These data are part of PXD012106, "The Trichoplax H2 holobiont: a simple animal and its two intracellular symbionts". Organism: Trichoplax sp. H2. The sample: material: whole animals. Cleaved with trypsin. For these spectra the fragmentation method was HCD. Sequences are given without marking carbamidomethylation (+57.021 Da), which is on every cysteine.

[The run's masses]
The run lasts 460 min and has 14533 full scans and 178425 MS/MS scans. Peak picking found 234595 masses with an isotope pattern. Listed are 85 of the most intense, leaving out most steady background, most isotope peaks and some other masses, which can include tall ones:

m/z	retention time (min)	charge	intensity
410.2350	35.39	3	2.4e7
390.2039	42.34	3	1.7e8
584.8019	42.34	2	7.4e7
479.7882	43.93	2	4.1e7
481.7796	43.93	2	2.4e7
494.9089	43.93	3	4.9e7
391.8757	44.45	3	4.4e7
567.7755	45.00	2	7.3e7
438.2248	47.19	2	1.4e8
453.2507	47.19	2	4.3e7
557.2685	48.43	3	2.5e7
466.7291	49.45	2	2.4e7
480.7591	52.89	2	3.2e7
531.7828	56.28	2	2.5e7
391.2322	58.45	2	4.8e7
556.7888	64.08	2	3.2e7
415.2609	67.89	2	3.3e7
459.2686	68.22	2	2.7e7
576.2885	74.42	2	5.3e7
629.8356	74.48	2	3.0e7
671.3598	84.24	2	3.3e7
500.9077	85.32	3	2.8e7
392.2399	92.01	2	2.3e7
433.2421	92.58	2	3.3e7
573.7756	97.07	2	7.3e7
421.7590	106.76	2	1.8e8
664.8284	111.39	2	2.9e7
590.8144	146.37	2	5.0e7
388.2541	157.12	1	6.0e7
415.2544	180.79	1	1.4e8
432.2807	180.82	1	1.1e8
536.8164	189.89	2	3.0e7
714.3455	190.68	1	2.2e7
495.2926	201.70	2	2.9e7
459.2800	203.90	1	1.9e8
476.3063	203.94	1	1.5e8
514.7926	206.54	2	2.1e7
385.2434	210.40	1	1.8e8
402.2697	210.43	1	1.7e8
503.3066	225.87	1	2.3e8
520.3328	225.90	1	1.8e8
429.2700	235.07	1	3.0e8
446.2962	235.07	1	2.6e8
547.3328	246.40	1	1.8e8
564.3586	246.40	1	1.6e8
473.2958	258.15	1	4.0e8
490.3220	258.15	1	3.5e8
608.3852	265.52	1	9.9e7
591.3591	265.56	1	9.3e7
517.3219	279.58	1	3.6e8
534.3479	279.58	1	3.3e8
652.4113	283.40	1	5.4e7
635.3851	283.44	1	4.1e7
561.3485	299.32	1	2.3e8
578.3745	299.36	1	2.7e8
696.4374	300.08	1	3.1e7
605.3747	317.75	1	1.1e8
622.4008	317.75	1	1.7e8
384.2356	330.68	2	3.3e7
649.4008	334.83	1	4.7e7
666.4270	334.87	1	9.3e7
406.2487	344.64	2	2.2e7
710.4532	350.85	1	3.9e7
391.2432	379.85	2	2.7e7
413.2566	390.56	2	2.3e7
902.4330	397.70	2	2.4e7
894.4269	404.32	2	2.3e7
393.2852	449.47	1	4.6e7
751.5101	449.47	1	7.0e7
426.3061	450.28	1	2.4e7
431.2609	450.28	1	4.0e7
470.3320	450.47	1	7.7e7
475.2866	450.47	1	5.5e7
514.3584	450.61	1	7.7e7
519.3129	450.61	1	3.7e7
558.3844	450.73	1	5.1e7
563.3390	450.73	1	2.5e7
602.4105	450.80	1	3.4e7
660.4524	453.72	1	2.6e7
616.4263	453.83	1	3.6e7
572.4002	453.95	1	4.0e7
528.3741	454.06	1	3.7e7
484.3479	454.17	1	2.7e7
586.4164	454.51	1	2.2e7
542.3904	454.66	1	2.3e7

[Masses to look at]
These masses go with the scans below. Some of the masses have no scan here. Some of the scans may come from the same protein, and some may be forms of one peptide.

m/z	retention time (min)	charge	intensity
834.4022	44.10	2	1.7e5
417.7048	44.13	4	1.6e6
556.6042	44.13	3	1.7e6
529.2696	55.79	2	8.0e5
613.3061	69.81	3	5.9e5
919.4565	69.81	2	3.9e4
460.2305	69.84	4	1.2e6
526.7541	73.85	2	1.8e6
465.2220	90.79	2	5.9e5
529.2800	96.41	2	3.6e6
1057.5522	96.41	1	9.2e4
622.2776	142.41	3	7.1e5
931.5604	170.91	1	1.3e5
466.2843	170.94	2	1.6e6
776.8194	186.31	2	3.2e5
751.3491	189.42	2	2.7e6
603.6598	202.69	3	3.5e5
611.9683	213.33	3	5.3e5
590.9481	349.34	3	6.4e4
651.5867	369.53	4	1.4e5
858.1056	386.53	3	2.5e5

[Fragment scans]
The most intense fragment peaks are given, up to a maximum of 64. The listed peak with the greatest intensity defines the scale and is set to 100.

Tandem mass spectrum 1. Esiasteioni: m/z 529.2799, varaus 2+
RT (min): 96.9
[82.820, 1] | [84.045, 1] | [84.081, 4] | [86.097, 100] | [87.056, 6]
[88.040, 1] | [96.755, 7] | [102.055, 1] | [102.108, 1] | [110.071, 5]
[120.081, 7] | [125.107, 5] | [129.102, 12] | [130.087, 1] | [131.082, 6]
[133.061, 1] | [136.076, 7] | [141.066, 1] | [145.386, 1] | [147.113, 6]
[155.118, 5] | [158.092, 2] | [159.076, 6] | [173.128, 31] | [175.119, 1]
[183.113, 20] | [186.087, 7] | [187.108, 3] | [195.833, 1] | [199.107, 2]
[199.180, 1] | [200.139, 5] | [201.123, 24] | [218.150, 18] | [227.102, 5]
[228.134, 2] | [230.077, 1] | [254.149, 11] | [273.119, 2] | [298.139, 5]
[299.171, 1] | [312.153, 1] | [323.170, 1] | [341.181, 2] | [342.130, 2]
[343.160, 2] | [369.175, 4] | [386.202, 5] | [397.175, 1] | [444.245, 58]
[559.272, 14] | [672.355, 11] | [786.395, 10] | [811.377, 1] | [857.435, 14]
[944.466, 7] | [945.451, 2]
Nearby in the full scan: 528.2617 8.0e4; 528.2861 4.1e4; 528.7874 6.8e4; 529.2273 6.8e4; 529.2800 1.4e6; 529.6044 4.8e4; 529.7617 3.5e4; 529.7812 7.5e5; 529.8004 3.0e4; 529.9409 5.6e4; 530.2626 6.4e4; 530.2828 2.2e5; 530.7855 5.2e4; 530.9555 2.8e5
Identified fragments:
84.045 → immonium E-H2O
84.081 → immonium K-NH3
86.097 → immonium L/I
87.056 → immonium N
88.040 → immonium D
102.055 → immonium E
129.102 → y1-H2O
130.087 → y1-NH3
131.082 → SA-CO internal
141.066 → SA-H2O internal
147.113 → y1
158.092 → AN-CO internal
159.076 → SA internal
173.128 → a2
183.113 → b2-H2O
186.087 → AN internal
199.107 → PE-CO internal
200.139 → y2-H2O
201.123 → b2
218.150 → y2
227.102 → PE internal
228.134 → NI internal
254.149 → b3-H2O
273.119 → SAN internal
298.139 → PEA internal
299.171 → ANI internal
342.130 → DPE internal
343.160 → NID internal
369.175 → b4-NH3
386.202 → b4
444.245 → y4
559.272 → y5
672.355 → y6
786.395 → y7
857.435 → y8
944.466 → y9
Suggested sequence: LSANIDPEAK
Certainty: confident

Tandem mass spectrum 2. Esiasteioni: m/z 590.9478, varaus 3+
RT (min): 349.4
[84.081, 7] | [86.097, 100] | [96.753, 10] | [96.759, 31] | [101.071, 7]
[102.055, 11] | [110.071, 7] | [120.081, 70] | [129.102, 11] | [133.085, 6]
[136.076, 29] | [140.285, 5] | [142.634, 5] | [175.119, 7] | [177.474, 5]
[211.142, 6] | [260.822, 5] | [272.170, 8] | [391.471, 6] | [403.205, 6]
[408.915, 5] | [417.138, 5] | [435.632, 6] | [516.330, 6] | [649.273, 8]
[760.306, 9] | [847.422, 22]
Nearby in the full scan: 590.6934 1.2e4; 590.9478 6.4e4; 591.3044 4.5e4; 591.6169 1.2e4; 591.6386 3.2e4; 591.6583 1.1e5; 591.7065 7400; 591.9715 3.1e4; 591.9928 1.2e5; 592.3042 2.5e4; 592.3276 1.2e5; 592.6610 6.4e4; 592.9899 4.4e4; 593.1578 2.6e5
Identified fragments:
86.097 → immonium L/I
101.071 → immonium Q
120.081 → b2-NH3^2
175.119 → y1
272.170 → y2
403.205 → y3
516.330 → b4
649.273 → y5
760.306 → y6-NH3
847.422 → b7
Suggested sequence: RVFITDDFQDMMPR
Certainty: probable

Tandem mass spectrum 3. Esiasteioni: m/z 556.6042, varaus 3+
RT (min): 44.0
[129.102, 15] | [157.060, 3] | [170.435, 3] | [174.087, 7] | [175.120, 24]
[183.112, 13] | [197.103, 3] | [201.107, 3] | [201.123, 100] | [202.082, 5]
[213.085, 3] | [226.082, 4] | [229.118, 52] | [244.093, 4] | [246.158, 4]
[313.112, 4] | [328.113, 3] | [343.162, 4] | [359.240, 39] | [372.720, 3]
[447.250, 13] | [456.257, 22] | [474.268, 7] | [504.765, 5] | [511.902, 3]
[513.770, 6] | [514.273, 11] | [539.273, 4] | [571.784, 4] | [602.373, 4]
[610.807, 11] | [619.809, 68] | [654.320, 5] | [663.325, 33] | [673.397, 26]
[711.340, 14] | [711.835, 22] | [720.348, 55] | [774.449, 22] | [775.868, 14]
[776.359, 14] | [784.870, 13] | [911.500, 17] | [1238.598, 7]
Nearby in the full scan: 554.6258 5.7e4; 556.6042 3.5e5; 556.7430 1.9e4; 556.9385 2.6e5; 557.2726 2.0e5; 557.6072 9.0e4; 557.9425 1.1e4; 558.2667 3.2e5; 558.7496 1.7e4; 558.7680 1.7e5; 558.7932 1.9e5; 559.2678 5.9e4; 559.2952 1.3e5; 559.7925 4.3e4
Identified fragments:
174.087 → NS-CO internal
175.120 → y1
201.123 → a2
202.082 → NS internal
213.085 → PD internal
226.082 → EN-H2O internal
229.118 → b2
244.093 → EN internal
246.158 → y2
328.113 → PDD internal
343.162 → b3
359.240 → y3
447.250 → y8-H2O^2
456.257 → y8^2
474.268 → y4
504.765 → y9-H2O^2
513.770 → y9^2
610.807 → y11-H2O^2
619.809 → y11^2
654.320 → y12-H2O^2
663.325 → y12^2
673.397 → y6
711.340 → y13-H2O^2
711.835 → b13^2
720.348 → y13^2
774.449 → y7
775.868 → y14-H2O^2
776.359 → y14-NH3^2
784.870 → y14^2
911.500 → y8
1238.598 → y11
Suggested sequence: VENSPDDHTAKDIAR
Certainty: confident

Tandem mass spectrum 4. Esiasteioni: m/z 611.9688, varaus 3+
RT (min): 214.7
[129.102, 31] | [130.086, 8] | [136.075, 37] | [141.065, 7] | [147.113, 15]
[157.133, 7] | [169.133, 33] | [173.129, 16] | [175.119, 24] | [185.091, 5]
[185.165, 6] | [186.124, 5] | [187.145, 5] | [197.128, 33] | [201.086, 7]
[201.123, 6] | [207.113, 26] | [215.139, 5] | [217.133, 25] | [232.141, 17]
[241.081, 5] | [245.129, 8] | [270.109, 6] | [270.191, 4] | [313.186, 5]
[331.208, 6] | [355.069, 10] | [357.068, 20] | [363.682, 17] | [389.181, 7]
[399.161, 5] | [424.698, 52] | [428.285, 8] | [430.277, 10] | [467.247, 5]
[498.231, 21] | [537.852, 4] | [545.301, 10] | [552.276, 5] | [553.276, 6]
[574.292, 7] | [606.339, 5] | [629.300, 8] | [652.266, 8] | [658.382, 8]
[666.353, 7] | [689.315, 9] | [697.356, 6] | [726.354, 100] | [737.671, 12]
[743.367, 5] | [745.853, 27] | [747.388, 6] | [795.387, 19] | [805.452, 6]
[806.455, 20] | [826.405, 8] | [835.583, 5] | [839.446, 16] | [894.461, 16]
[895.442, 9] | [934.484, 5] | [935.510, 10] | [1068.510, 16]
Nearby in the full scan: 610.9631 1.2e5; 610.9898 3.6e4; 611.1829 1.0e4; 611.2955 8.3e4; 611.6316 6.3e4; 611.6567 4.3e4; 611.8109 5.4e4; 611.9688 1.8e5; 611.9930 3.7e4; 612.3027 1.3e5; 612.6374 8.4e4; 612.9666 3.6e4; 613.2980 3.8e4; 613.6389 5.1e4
Identified fragments:
136.075 → immonium Y
175.119 → y1
217.133 → a2
245.129 → b2
363.682 → y5^2
389.181 → PYQ internal
498.231 → b9^2
629.300 → y4
689.315 → y11^2
726.354 → y5
745.853 → y12^2
795.387 → y13^2
839.446 → y6
1068.510 → y8
Suggested sequence: FPVIDGHNDLPYQYR
Certainty: confident

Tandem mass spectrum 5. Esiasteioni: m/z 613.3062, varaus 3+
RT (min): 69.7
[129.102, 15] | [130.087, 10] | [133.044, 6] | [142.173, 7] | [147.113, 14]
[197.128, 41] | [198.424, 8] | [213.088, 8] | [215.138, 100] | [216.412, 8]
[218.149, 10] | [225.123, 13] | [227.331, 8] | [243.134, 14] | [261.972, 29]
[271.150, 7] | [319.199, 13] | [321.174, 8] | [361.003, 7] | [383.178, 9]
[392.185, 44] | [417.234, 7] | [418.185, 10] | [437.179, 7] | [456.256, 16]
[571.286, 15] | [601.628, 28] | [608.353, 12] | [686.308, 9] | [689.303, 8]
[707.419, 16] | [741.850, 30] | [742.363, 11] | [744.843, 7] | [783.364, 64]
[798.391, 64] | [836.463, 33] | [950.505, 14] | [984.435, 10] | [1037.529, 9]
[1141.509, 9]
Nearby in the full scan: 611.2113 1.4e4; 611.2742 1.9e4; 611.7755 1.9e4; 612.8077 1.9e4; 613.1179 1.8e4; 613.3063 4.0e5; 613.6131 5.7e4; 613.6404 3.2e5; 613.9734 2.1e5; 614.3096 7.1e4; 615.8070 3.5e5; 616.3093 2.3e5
Identified fragments:
129.102 → y1-H2O
130.087 → y1-NH3
147.113 → y1
213.088 → PD internal
215.138 → a2
218.149 → y2
225.123 → b2-H2O
243.134 → b2
271.150 → NR internal
319.199 → y3
383.178 → y7-H2O^2
392.185 → y7^2
456.256 → y4
571.286 → y5
608.353 → b5-H2O
686.308 → y6
707.419 → b6-H2O
741.850 → y13^2
783.364 → y7
798.391 → y14^2
836.463 → b7-H2O
950.505 → b8-H2O
984.435 → y9
1037.529 → b9-H2O
Suggested sequence: ELLNRVENSPDDHTAK
Certainty: confident

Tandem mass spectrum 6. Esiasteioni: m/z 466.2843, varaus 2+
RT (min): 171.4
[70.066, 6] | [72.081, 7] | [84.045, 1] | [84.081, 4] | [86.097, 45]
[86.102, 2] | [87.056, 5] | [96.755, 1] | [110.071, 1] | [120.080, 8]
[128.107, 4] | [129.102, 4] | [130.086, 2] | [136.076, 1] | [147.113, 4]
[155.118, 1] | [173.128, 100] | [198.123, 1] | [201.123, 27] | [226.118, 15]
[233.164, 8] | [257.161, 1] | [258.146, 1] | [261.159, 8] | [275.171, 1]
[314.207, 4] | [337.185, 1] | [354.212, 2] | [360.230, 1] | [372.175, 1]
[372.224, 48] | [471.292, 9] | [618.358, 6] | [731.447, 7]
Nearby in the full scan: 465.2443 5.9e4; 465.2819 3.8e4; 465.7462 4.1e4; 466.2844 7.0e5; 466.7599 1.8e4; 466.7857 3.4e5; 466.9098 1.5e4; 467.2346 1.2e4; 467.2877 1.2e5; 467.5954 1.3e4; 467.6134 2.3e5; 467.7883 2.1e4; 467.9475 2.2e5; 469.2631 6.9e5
Identified fragments:
70.066 → immonium P
72.081 → immonium V
84.045 → immonium Q-NH3
84.081 → immonium K-NH3
86.097 → immonium L/I
120.080 → immonium F
129.102 → y1-H2O
130.086 → y1-NH3
147.113 → y1
173.128 → a2
198.123 → PQ-CO internal
201.123 → b2
226.118 → PQ internal
233.164 → LF-CO internal
257.161 → y2-H2O
258.146 → y2-NH3
261.159 → LF internal
275.171 → y2
314.207 → b3
354.212 → y3-H2O
360.230 → LFV internal
372.224 → y3
471.292 → y4
618.358 → y5
731.447 → y6
Suggested sequence: SILFVPQK
Certainty: confident

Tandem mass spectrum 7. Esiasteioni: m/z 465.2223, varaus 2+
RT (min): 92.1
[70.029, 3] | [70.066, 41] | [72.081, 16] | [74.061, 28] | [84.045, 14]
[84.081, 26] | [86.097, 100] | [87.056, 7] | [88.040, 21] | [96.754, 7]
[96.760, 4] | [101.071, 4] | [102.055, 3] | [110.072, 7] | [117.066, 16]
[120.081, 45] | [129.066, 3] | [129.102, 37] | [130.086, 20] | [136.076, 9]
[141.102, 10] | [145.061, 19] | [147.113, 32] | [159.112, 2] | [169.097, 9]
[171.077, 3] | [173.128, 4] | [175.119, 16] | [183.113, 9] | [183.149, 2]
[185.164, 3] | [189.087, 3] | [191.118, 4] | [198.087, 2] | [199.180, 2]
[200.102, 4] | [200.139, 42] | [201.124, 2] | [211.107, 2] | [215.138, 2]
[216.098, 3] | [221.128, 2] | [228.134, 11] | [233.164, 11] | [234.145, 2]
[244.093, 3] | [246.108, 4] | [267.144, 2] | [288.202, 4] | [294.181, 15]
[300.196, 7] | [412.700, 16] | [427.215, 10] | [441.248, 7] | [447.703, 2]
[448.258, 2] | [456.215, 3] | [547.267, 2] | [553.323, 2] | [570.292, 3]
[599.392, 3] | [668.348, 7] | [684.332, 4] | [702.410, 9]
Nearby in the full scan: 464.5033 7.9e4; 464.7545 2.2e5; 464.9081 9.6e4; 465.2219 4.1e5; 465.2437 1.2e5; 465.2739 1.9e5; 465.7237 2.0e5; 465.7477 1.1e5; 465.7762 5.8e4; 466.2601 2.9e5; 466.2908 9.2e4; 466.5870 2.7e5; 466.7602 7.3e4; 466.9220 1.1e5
Identified fragments:
74.061 → immonium T
84.045 → immonium E-H2O
84.081 → immonium K-NH3
87.056 → immonium N
102.055 → immonium E
117.066 → a2
120.081 → immonium F
129.102 → y1-H2O
130.086 → y1-NH3
145.061 → b2
147.113 → y1
246.108 → b3
294.181 → y2
412.700 → y7-H2O^2
441.248 → y3
456.215 → p-H2O^2
570.292 → y4
684.332 → y5
Suggested sequence: SGTNEFFK
Certainty: confident

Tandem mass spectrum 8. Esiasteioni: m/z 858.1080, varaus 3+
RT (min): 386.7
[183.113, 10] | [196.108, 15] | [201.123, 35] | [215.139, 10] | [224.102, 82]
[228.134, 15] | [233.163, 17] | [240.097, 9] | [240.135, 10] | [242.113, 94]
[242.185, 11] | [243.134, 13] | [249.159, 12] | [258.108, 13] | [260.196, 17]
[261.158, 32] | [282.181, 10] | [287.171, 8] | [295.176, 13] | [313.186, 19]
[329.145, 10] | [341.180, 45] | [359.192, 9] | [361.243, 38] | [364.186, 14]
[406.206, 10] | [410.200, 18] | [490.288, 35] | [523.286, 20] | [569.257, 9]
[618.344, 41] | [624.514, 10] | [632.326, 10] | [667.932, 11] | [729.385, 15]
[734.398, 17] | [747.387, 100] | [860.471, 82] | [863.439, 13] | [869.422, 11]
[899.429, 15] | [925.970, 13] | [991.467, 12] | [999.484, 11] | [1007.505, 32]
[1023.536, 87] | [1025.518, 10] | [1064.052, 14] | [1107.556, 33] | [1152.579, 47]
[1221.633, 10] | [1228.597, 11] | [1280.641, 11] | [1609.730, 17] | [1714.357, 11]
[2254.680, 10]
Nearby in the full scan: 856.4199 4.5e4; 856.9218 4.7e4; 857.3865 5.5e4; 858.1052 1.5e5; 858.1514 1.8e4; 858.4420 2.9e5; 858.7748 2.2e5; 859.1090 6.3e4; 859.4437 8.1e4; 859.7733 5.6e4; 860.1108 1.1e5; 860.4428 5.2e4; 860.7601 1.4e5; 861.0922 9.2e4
Identified fragments:
183.113 → TV-H2O internal
201.123 → TV internal
215.139 → TL internal
240.097 → QE-H2O internal
242.113 → b3-H2O
242.185 → y2-H2O
243.134 → LE internal
258.108 → QE internal
260.196 → y2
329.145 → EAQ internal
341.180 → b4-H2O
359.192 → b4
361.243 → y3
364.186 → SLY internal
490.288 → y4
618.344 → y5
729.385 → y6-H2O
747.387 → y6
860.471 → y7
869.422 → y14^2
925.970 → y15^2
1007.505 → y16^2
1023.536 → y8
1064.052 → y17^2
1107.556 → y18^2
1152.579 → y9
1221.633 → b11
1280.641 → y10
Suggested sequence: GTTVSLYLKEEAQEYLEQETLK
Certainty: confident

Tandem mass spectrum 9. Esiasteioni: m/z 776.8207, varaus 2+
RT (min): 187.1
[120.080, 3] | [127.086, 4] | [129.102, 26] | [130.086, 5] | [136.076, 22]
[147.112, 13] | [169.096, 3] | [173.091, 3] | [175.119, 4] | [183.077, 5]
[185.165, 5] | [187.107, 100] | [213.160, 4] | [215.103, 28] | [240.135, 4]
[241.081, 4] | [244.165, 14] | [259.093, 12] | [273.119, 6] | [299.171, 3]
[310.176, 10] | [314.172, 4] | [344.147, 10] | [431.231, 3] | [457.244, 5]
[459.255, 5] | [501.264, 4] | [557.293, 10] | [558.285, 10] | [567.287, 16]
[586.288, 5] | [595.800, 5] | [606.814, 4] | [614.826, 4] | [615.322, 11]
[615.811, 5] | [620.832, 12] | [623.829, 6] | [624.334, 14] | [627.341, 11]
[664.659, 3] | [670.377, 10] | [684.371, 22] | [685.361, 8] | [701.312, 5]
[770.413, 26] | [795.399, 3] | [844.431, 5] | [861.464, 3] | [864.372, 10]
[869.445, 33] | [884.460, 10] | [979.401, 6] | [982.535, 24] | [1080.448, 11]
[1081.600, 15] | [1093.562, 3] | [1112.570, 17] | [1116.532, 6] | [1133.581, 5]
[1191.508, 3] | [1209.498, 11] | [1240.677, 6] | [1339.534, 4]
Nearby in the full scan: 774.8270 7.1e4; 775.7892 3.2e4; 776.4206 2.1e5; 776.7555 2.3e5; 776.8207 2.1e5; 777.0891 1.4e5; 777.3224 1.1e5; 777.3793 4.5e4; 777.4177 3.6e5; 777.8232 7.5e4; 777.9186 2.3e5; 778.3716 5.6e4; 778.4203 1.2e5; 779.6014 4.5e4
Identified fragments:
120.080 → immonium F
129.102 → y1-H2O
130.086 → y1-NH3
136.076 → immonium Y
147.112 → y1
187.107 → a2
215.103 → b2
310.176 → y2
344.147 → b3
457.244 → y3
586.288 → y4
701.312 → y5
864.372 → y6
979.401 → y7
1080.448 → y8
1209.498 → y9
Suggested sequence: DVEETDYDEFYK
Certainty: confident
Probable co-eluting peptide: QLHSPINATGNIVIGQGPAGSAPK [z=3] - y2 244.165, y5 459.255, y7 627.341, y8 684.371, y10 869.445, y11 982.535, y12 1081.600

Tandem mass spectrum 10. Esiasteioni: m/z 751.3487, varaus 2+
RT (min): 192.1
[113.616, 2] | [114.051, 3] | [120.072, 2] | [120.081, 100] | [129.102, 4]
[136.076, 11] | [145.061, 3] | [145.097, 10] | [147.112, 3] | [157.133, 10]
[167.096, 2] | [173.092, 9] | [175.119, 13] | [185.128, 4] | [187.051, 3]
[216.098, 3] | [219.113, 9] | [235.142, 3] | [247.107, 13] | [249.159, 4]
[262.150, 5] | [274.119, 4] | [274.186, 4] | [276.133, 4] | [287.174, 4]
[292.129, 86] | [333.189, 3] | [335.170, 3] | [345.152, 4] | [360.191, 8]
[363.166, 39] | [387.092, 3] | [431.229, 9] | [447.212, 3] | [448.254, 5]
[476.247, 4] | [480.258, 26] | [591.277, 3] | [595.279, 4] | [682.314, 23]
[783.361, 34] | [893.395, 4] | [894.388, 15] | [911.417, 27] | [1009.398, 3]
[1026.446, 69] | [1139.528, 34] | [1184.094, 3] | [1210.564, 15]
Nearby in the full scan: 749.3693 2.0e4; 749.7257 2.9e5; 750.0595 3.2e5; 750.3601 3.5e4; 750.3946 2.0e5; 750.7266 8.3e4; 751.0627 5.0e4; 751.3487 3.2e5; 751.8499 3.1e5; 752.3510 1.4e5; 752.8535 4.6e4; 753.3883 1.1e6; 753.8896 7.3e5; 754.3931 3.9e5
Identified fragments:
120.081 → immonium F
145.061 → b2
157.133 → AL-CO internal
175.119 → y1
185.128 → AL internal
219.113 → FA internal
262.150 → y2
274.119 → b3-H2O
276.133 → GFA internal
292.129 → b3
333.189 → y3
335.170 → a4
345.152 → b4-H2O
363.166 → b4
447.212 → y8-H2O^2
448.254 → a5
476.247 → b5
480.258 → y4
591.277 → b6
595.279 → y5
682.314 → y6
783.361 → y7
894.388 → y8-NH3
911.417 → y8
1026.446 → y9
1139.528 → y10
1210.564 → y11
Suggested sequence: SGFALDQTSDFASR
Certainty: confident

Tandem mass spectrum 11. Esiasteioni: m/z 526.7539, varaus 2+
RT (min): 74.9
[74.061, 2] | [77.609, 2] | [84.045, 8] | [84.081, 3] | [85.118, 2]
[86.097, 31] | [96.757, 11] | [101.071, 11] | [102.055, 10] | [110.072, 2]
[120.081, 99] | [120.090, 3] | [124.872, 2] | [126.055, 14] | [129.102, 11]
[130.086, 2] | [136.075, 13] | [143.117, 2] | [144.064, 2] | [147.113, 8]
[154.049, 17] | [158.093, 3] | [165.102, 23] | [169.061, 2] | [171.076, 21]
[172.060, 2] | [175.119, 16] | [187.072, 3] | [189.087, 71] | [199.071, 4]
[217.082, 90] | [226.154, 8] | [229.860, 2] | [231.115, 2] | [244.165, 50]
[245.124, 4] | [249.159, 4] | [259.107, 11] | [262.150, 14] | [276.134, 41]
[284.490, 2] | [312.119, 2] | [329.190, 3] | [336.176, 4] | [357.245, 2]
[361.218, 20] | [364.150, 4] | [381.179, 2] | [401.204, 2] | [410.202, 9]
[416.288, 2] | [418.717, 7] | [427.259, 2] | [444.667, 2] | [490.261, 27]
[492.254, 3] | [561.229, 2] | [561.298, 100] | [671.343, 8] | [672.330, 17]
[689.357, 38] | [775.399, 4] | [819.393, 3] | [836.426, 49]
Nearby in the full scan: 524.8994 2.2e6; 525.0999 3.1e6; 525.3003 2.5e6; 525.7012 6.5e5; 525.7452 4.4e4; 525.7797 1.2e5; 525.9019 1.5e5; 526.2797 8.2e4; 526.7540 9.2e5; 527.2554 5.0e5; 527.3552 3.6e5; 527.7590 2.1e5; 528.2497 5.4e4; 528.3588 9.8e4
Identified fragments:
84.045 → immonium E-H2O
101.071 → immonium Q
102.055 → immonium E
120.081 → immonium F
158.093 → y1-NH3
175.119 → y1
189.087 → a2
199.071 → b2-H2O
217.082 → b2
245.124 → y2-NH3
262.150 → y2
276.134 → FQ internal
336.176 → y6-H2O^2
361.218 → y3
364.150 → b3
410.202 → y7-NH3^2
418.717 → y7^2
490.261 → y4
561.298 → y5
671.343 → y6-H2O
672.330 → y6-NH3
689.357 → y6
819.393 → y7-NH3
836.426 → y7
Suggested sequence: SEFQAEVSR
Certainty: confident

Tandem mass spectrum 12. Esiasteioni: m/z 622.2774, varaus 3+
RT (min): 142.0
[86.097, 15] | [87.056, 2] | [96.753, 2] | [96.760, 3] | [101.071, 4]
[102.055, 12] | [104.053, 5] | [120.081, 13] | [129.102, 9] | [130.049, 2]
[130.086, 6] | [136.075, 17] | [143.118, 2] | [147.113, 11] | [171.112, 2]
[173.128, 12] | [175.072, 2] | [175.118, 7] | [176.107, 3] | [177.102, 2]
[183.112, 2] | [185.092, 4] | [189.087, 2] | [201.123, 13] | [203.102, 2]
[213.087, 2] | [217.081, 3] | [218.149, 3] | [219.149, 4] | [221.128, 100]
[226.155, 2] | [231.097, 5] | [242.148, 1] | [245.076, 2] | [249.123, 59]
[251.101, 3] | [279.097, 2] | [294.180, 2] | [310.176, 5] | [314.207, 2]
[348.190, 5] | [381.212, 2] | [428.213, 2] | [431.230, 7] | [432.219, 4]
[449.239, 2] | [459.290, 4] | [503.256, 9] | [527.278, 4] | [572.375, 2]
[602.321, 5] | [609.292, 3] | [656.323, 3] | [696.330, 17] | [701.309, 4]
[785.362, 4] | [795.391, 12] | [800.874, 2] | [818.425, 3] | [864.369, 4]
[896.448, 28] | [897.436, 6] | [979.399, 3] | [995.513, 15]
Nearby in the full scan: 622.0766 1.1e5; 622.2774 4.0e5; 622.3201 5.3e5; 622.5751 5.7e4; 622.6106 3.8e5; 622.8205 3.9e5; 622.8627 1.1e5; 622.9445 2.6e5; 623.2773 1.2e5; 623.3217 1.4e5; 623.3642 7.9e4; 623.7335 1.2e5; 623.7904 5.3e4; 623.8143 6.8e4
Relative to scan 9, the neutral mass is about 312.18 Da heavier. Shared peaks include that scan's y1, y2, y5, y6 and y7. Moved by the same mass: that scan's b2 to 527.278 (b5 here), b3 to 656.323 (b6 here).
Identified fragments:
102.055 → immonium E
120.081 → immonium F
129.102 → y1-H2O
130.086 → y1-NH3
136.075 → immonium Y
147.113 → y1
185.092 → b2
310.176 → y2
428.213 → b4
527.278 → b5
656.323 → b6
701.309 → y5
785.362 → b7
864.369 → y6
979.399 → y7
Suggested sequence: SPKDVEETDYDEFYK
Certainty: confident
Probable co-eluting peptide: TFVTVSNNSFK [z=2] - b2 249.123, y2 294.180, b3 348.190, y3 381.212, b4 449.239, y5 609.292, y6 696.330, y7 795.391, y8 896.448, y9 995.513

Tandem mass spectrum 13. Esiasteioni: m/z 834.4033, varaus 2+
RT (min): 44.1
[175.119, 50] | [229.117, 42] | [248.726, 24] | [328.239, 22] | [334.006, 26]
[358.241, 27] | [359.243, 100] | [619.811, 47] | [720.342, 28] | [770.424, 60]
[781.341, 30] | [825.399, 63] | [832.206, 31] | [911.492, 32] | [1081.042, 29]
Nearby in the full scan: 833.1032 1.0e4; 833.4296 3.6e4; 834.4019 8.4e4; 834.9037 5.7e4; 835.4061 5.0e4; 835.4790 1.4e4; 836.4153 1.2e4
The same neutral mass as scan 3, at another charge and at about the same time. Recurring here: scan 3's b2, y1, y3, y8, y11^2 and y13^2.
Identified fragments:
175.119 → y1
229.117 → b2
359.243 → y3
619.811 → y11^2
720.342 → y13^2
825.399 → p-H2O^2
911.492 → y8
Suggested sequence: VENSPDDHTAKDIAR
Certainty: probable

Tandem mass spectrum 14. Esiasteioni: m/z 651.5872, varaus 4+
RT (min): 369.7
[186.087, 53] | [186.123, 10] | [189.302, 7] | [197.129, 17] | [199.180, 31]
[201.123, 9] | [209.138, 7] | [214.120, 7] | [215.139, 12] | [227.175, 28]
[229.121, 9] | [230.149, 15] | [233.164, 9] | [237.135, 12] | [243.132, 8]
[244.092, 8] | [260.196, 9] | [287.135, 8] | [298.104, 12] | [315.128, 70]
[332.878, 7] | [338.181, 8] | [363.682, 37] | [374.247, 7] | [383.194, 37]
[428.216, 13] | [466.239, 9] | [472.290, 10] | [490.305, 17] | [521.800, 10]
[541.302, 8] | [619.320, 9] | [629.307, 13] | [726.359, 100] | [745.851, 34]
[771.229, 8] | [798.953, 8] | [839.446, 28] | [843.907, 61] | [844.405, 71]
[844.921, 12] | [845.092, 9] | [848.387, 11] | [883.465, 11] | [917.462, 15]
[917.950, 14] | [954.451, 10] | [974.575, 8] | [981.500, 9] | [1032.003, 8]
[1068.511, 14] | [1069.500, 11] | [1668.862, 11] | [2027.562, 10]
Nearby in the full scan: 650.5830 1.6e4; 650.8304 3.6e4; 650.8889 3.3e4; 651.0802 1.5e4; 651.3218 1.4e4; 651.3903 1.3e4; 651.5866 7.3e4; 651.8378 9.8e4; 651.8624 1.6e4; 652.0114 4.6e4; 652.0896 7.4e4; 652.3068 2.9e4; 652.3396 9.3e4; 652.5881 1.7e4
Compared with scan 4, the neutral mass is about 769.44 Da heavier. Recurring here: scan 4's y4, y5, y5^2, y6, y8 and y12^2.
Identified fragments:
186.087 → b2
197.129 → PV internal
199.180 → IL-CO internal
215.139 → LT internal
227.175 → IL internal
230.149 → TK internal
243.132 → EI internal
244.092 → NE internal
287.135 → a3
298.104 → b3-NH3
315.128 → b3
338.181 → y2
363.682 → y5^2
428.216 → b4
466.239 → y3
472.290 → KFPV internal
490.305 → LTKF internal
541.302 → b5
619.320 → PVIDGH internal
629.307 → y4
726.359 → y5
745.851 → y12^2
839.446 → y6
843.907 → y14^2
844.405 → y14^2 M+1
917.462 → y15^2
954.451 → y7
981.500 → y16^2
1032.003 → y17^2
1068.511 → y8
Suggested sequence: ANEILTKFPVIDGHNDLPYQYR
Certainty: confident

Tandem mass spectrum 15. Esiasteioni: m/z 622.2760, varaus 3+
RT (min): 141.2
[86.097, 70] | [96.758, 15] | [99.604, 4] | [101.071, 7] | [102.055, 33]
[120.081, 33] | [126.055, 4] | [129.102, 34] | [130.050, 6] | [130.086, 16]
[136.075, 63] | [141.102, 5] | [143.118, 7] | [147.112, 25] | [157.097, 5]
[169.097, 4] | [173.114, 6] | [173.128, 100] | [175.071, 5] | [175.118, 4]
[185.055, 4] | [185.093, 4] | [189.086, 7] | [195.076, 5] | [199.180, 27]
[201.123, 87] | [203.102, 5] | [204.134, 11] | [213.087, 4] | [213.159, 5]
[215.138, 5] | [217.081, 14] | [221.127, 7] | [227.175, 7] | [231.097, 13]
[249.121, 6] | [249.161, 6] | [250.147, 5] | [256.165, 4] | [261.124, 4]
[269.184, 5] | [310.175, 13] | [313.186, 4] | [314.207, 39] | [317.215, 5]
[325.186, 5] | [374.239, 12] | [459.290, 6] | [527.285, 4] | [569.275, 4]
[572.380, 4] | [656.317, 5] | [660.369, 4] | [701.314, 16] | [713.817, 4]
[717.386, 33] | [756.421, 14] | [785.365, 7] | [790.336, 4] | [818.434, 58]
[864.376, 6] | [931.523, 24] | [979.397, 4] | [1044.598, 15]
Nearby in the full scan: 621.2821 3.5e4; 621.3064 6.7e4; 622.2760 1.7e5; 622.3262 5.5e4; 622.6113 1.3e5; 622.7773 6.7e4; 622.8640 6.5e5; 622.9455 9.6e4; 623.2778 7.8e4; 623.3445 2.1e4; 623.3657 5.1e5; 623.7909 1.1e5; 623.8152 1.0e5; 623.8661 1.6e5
Same precursor as scan 12. The peaks in common include scan 12's b5, b6, b7, y1, y2, y5, y6 and y7.
Identified fragments:
102.055 → immonium E
120.081 → immonium F
129.102 → y1-H2O
130.086 → y1-NH3
136.075 → immonium Y
147.112 → y1
157.097 → b3^2
185.093 → b2
310.175 → y2
313.186 → b3
527.285 → b5
656.317 → b6
701.314 → y5
785.365 → b7
864.376 → y6
979.397 → y7
Suggested sequence: SPKDVEETDYDEFYK
Certainty: confident
Probable co-eluting peptide: TVIITGANTGIGK [z=2] - b2 201.123, y2 204.134, b3 314.207, y3 317.215, y4 374.239, y7 660.369, y8 717.386, y9 818.434, y10 931.523, y11 1044.598

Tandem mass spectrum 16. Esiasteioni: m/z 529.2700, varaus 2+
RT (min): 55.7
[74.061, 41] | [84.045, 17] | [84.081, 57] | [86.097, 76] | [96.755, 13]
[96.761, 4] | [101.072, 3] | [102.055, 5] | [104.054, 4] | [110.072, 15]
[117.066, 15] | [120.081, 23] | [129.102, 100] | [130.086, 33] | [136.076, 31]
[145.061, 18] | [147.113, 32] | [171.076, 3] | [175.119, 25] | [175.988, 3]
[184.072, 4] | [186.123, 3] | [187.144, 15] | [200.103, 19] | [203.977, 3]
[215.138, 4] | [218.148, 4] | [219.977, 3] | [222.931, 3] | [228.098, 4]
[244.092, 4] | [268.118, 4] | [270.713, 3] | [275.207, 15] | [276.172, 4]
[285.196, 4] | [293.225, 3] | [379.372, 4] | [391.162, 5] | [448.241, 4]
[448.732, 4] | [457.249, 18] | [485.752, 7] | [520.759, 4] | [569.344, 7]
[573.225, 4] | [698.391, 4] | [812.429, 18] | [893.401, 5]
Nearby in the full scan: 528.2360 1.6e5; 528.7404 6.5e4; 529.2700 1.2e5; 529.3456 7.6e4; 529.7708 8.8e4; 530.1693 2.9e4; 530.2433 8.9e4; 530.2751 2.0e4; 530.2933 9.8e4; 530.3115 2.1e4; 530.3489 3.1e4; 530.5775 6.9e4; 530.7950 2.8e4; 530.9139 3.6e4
Against scan 7, this peptide measures about 128.10 Da heavier. Shared peaks include scan 7's b2 and y1. Shifted by that mass: that scan's y3 to 569.344 (y4 here), y4 to 698.391 (y5 here), y5 to 812.429 (y6 here).
Identified fragments:
74.061 → immonium T
84.045 → immonium E-H2O
84.081 → immonium K-NH3
102.055 → immonium E
117.066 → a2
120.081 → immonium F
129.102 → y1-H2O
130.086 → y1-NH3
145.061 → b2
147.113 → y1
228.098 → b3-H2O
275.207 → y2
391.162 → NEF internal
448.241 → y7-H2O^2
448.732 → y7-NH3^2
485.752 → y8^2
520.759 → p-NH3^2
569.344 → y4
698.391 → y5
812.429 → y6
Suggested sequence: SGTNEFFKK
Certainty: confident

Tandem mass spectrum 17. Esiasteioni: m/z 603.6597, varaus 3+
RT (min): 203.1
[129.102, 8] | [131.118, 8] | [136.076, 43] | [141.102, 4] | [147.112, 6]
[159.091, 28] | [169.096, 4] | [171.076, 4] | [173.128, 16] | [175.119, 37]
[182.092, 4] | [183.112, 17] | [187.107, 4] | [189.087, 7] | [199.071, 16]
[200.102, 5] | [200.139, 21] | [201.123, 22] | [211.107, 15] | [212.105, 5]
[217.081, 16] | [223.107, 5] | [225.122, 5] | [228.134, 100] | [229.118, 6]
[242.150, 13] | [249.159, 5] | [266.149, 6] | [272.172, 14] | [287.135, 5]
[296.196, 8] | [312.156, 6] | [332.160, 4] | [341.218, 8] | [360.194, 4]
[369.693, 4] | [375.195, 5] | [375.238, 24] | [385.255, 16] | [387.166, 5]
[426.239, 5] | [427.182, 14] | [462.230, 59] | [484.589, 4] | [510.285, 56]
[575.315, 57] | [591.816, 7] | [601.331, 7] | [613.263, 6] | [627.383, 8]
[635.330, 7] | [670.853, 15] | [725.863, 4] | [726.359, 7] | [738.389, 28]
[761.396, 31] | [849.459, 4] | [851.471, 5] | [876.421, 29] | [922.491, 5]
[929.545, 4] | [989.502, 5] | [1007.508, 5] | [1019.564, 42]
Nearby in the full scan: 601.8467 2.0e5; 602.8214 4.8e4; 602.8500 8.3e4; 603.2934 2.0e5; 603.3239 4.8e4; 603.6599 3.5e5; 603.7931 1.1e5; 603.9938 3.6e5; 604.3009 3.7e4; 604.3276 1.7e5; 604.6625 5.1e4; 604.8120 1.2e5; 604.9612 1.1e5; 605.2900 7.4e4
Identified fragments:
136.076 → immonium Y
141.102 → PA-CO internal
169.096 → PA internal
175.119 → y1
200.102 → QA internal
200.139 → a2
201.123 → DI-CO internal
211.107 → b2-NH3
228.134 → b2
229.118 → DI internal
242.150 → IQ internal
272.172 → y2
287.135 → QAS internal
332.160 → YPA internal
341.218 → b3
369.693 → y6^2
385.255 → y3
426.239 → y7^2
510.285 → y9^2
591.816 → y10^2
601.331 → y5
635.330 → y11^2
670.853 → y12^2
726.359 → y13-NH3^2
738.389 → y6
851.471 → y7
1019.564 → y9
Suggested sequence: LNIQASYPAIHTDIPR
Certainty: confident
Probable co-eluting peptide: ESLDWLSAER [z=2] - b2 217.081, y4 462.230, y5 575.315, y6 761.396, y7 876.421, y8 989.502

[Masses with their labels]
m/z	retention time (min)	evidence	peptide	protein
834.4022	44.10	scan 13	VENSPDDHTAKDIAR	Histidine kinase/HSP90-like ATPase domain-containing protein (B3SC78)
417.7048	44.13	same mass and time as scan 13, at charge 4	VENSPDDHTAKDIAR	Histidine kinase/HSP90-like ATPase domain-containing protein (B3SC78)
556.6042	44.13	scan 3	VENSPDDHTAKDIAR	Histidine kinase/HSP90-like ATPase domain-containing protein (B3SC78)
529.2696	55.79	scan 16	SGTNEFFKK	Histidine kinase/HSP90-like ATPase domain-containing protein (B3SC78)
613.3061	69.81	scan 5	ELLNRVENSPDDHTAK	Histidine kinase/HSP90-like ATPase domain-containing protein (B3SC78)
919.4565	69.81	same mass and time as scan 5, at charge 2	ELLNRVENSPDDHTAK	Histidine kinase/HSP90-like ATPase domain-containing protein (B3SC78)
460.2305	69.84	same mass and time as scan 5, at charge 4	ELLNRVENSPDDHTAK	Histidine kinase/HSP90-like ATPase domain-containing protein (B3SC78)
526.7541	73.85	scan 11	SEFQAEVSR	Histidine kinase/HSP90-like ATPase domain-containing protein (B3SC78)
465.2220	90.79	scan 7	SGTNEFFK	Histidine kinase/HSP90-like ATPase domain-containing protein (B3SC78)
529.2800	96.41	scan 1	LSANIDPEAK	Histidine kinase/HSP90-like ATPase domain-containing protein (B3SC78)
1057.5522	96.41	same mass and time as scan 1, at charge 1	LSANIDPEAK	Histidine kinase/HSP90-like ATPase domain-containing protein (B3SC78)
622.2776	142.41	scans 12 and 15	SPKDVEETDYDEFYK	Histidine kinase/HSP90-like ATPase domain-containing protein (B3SC78)
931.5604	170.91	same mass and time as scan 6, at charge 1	SILFVPQK	Histidine kinase/HSP90-like ATPase domain-containing protein (B3SC78)
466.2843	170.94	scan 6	SILFVPQK	Histidine kinase/HSP90-like ATPase domain-containing protein (B3SC78)
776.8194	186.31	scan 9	DVEETDYDEFYK	Histidine kinase/HSP90-like ATPase domain-containing protein (B3SC78)
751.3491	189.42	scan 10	SGFALDQTSDFASR	Histidine kinase/HSP90-like ATPase domain-containing protein (B3SC78)
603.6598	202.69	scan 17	LNIQASYPAIHTDIPR	Dipeptidase (B3RVF6)
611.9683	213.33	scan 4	FPVIDGHNDLPYQYR	Dipeptidase (B3RVF6)
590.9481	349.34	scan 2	RVFITDDFQDMMPR	Histidine kinase/HSP90-like ATPase domain-containing protein (B3SC78)
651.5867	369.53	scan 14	ANEILTKFPVIDGHNDLPYQYR	Dipeptidase (B3RVF6)
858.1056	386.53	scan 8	GTTVSLYLKEEAQEYLEQETLK	Histidine kinase/HSP90-like ATPase domain-containing protein (B3SC78)

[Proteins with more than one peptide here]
- Scans 1, 2, 3, 5, 6, 7, 8, 9, 10, 11, 12, 13, 15 and 16: 12 peptides of Histidine kinase/HSP90-like ATPase domain-containing protein (TRIADDRAFT_64388, B3SC78, Trichoplax adhaerens). These scans cover residues 60-68, 153-161, 228-249, 337-351, 376-383, 405-418, 576-595, 605-618 and 625-634 of its 669 residues.
- Scans 4, 14 and 17: 3 peptides of Dipeptidase (TRIADDRAFT_63860, B3RVF6, Trichoplax adhaerens). These scans cover residues 29-50 and 60-75 of its 387 residues.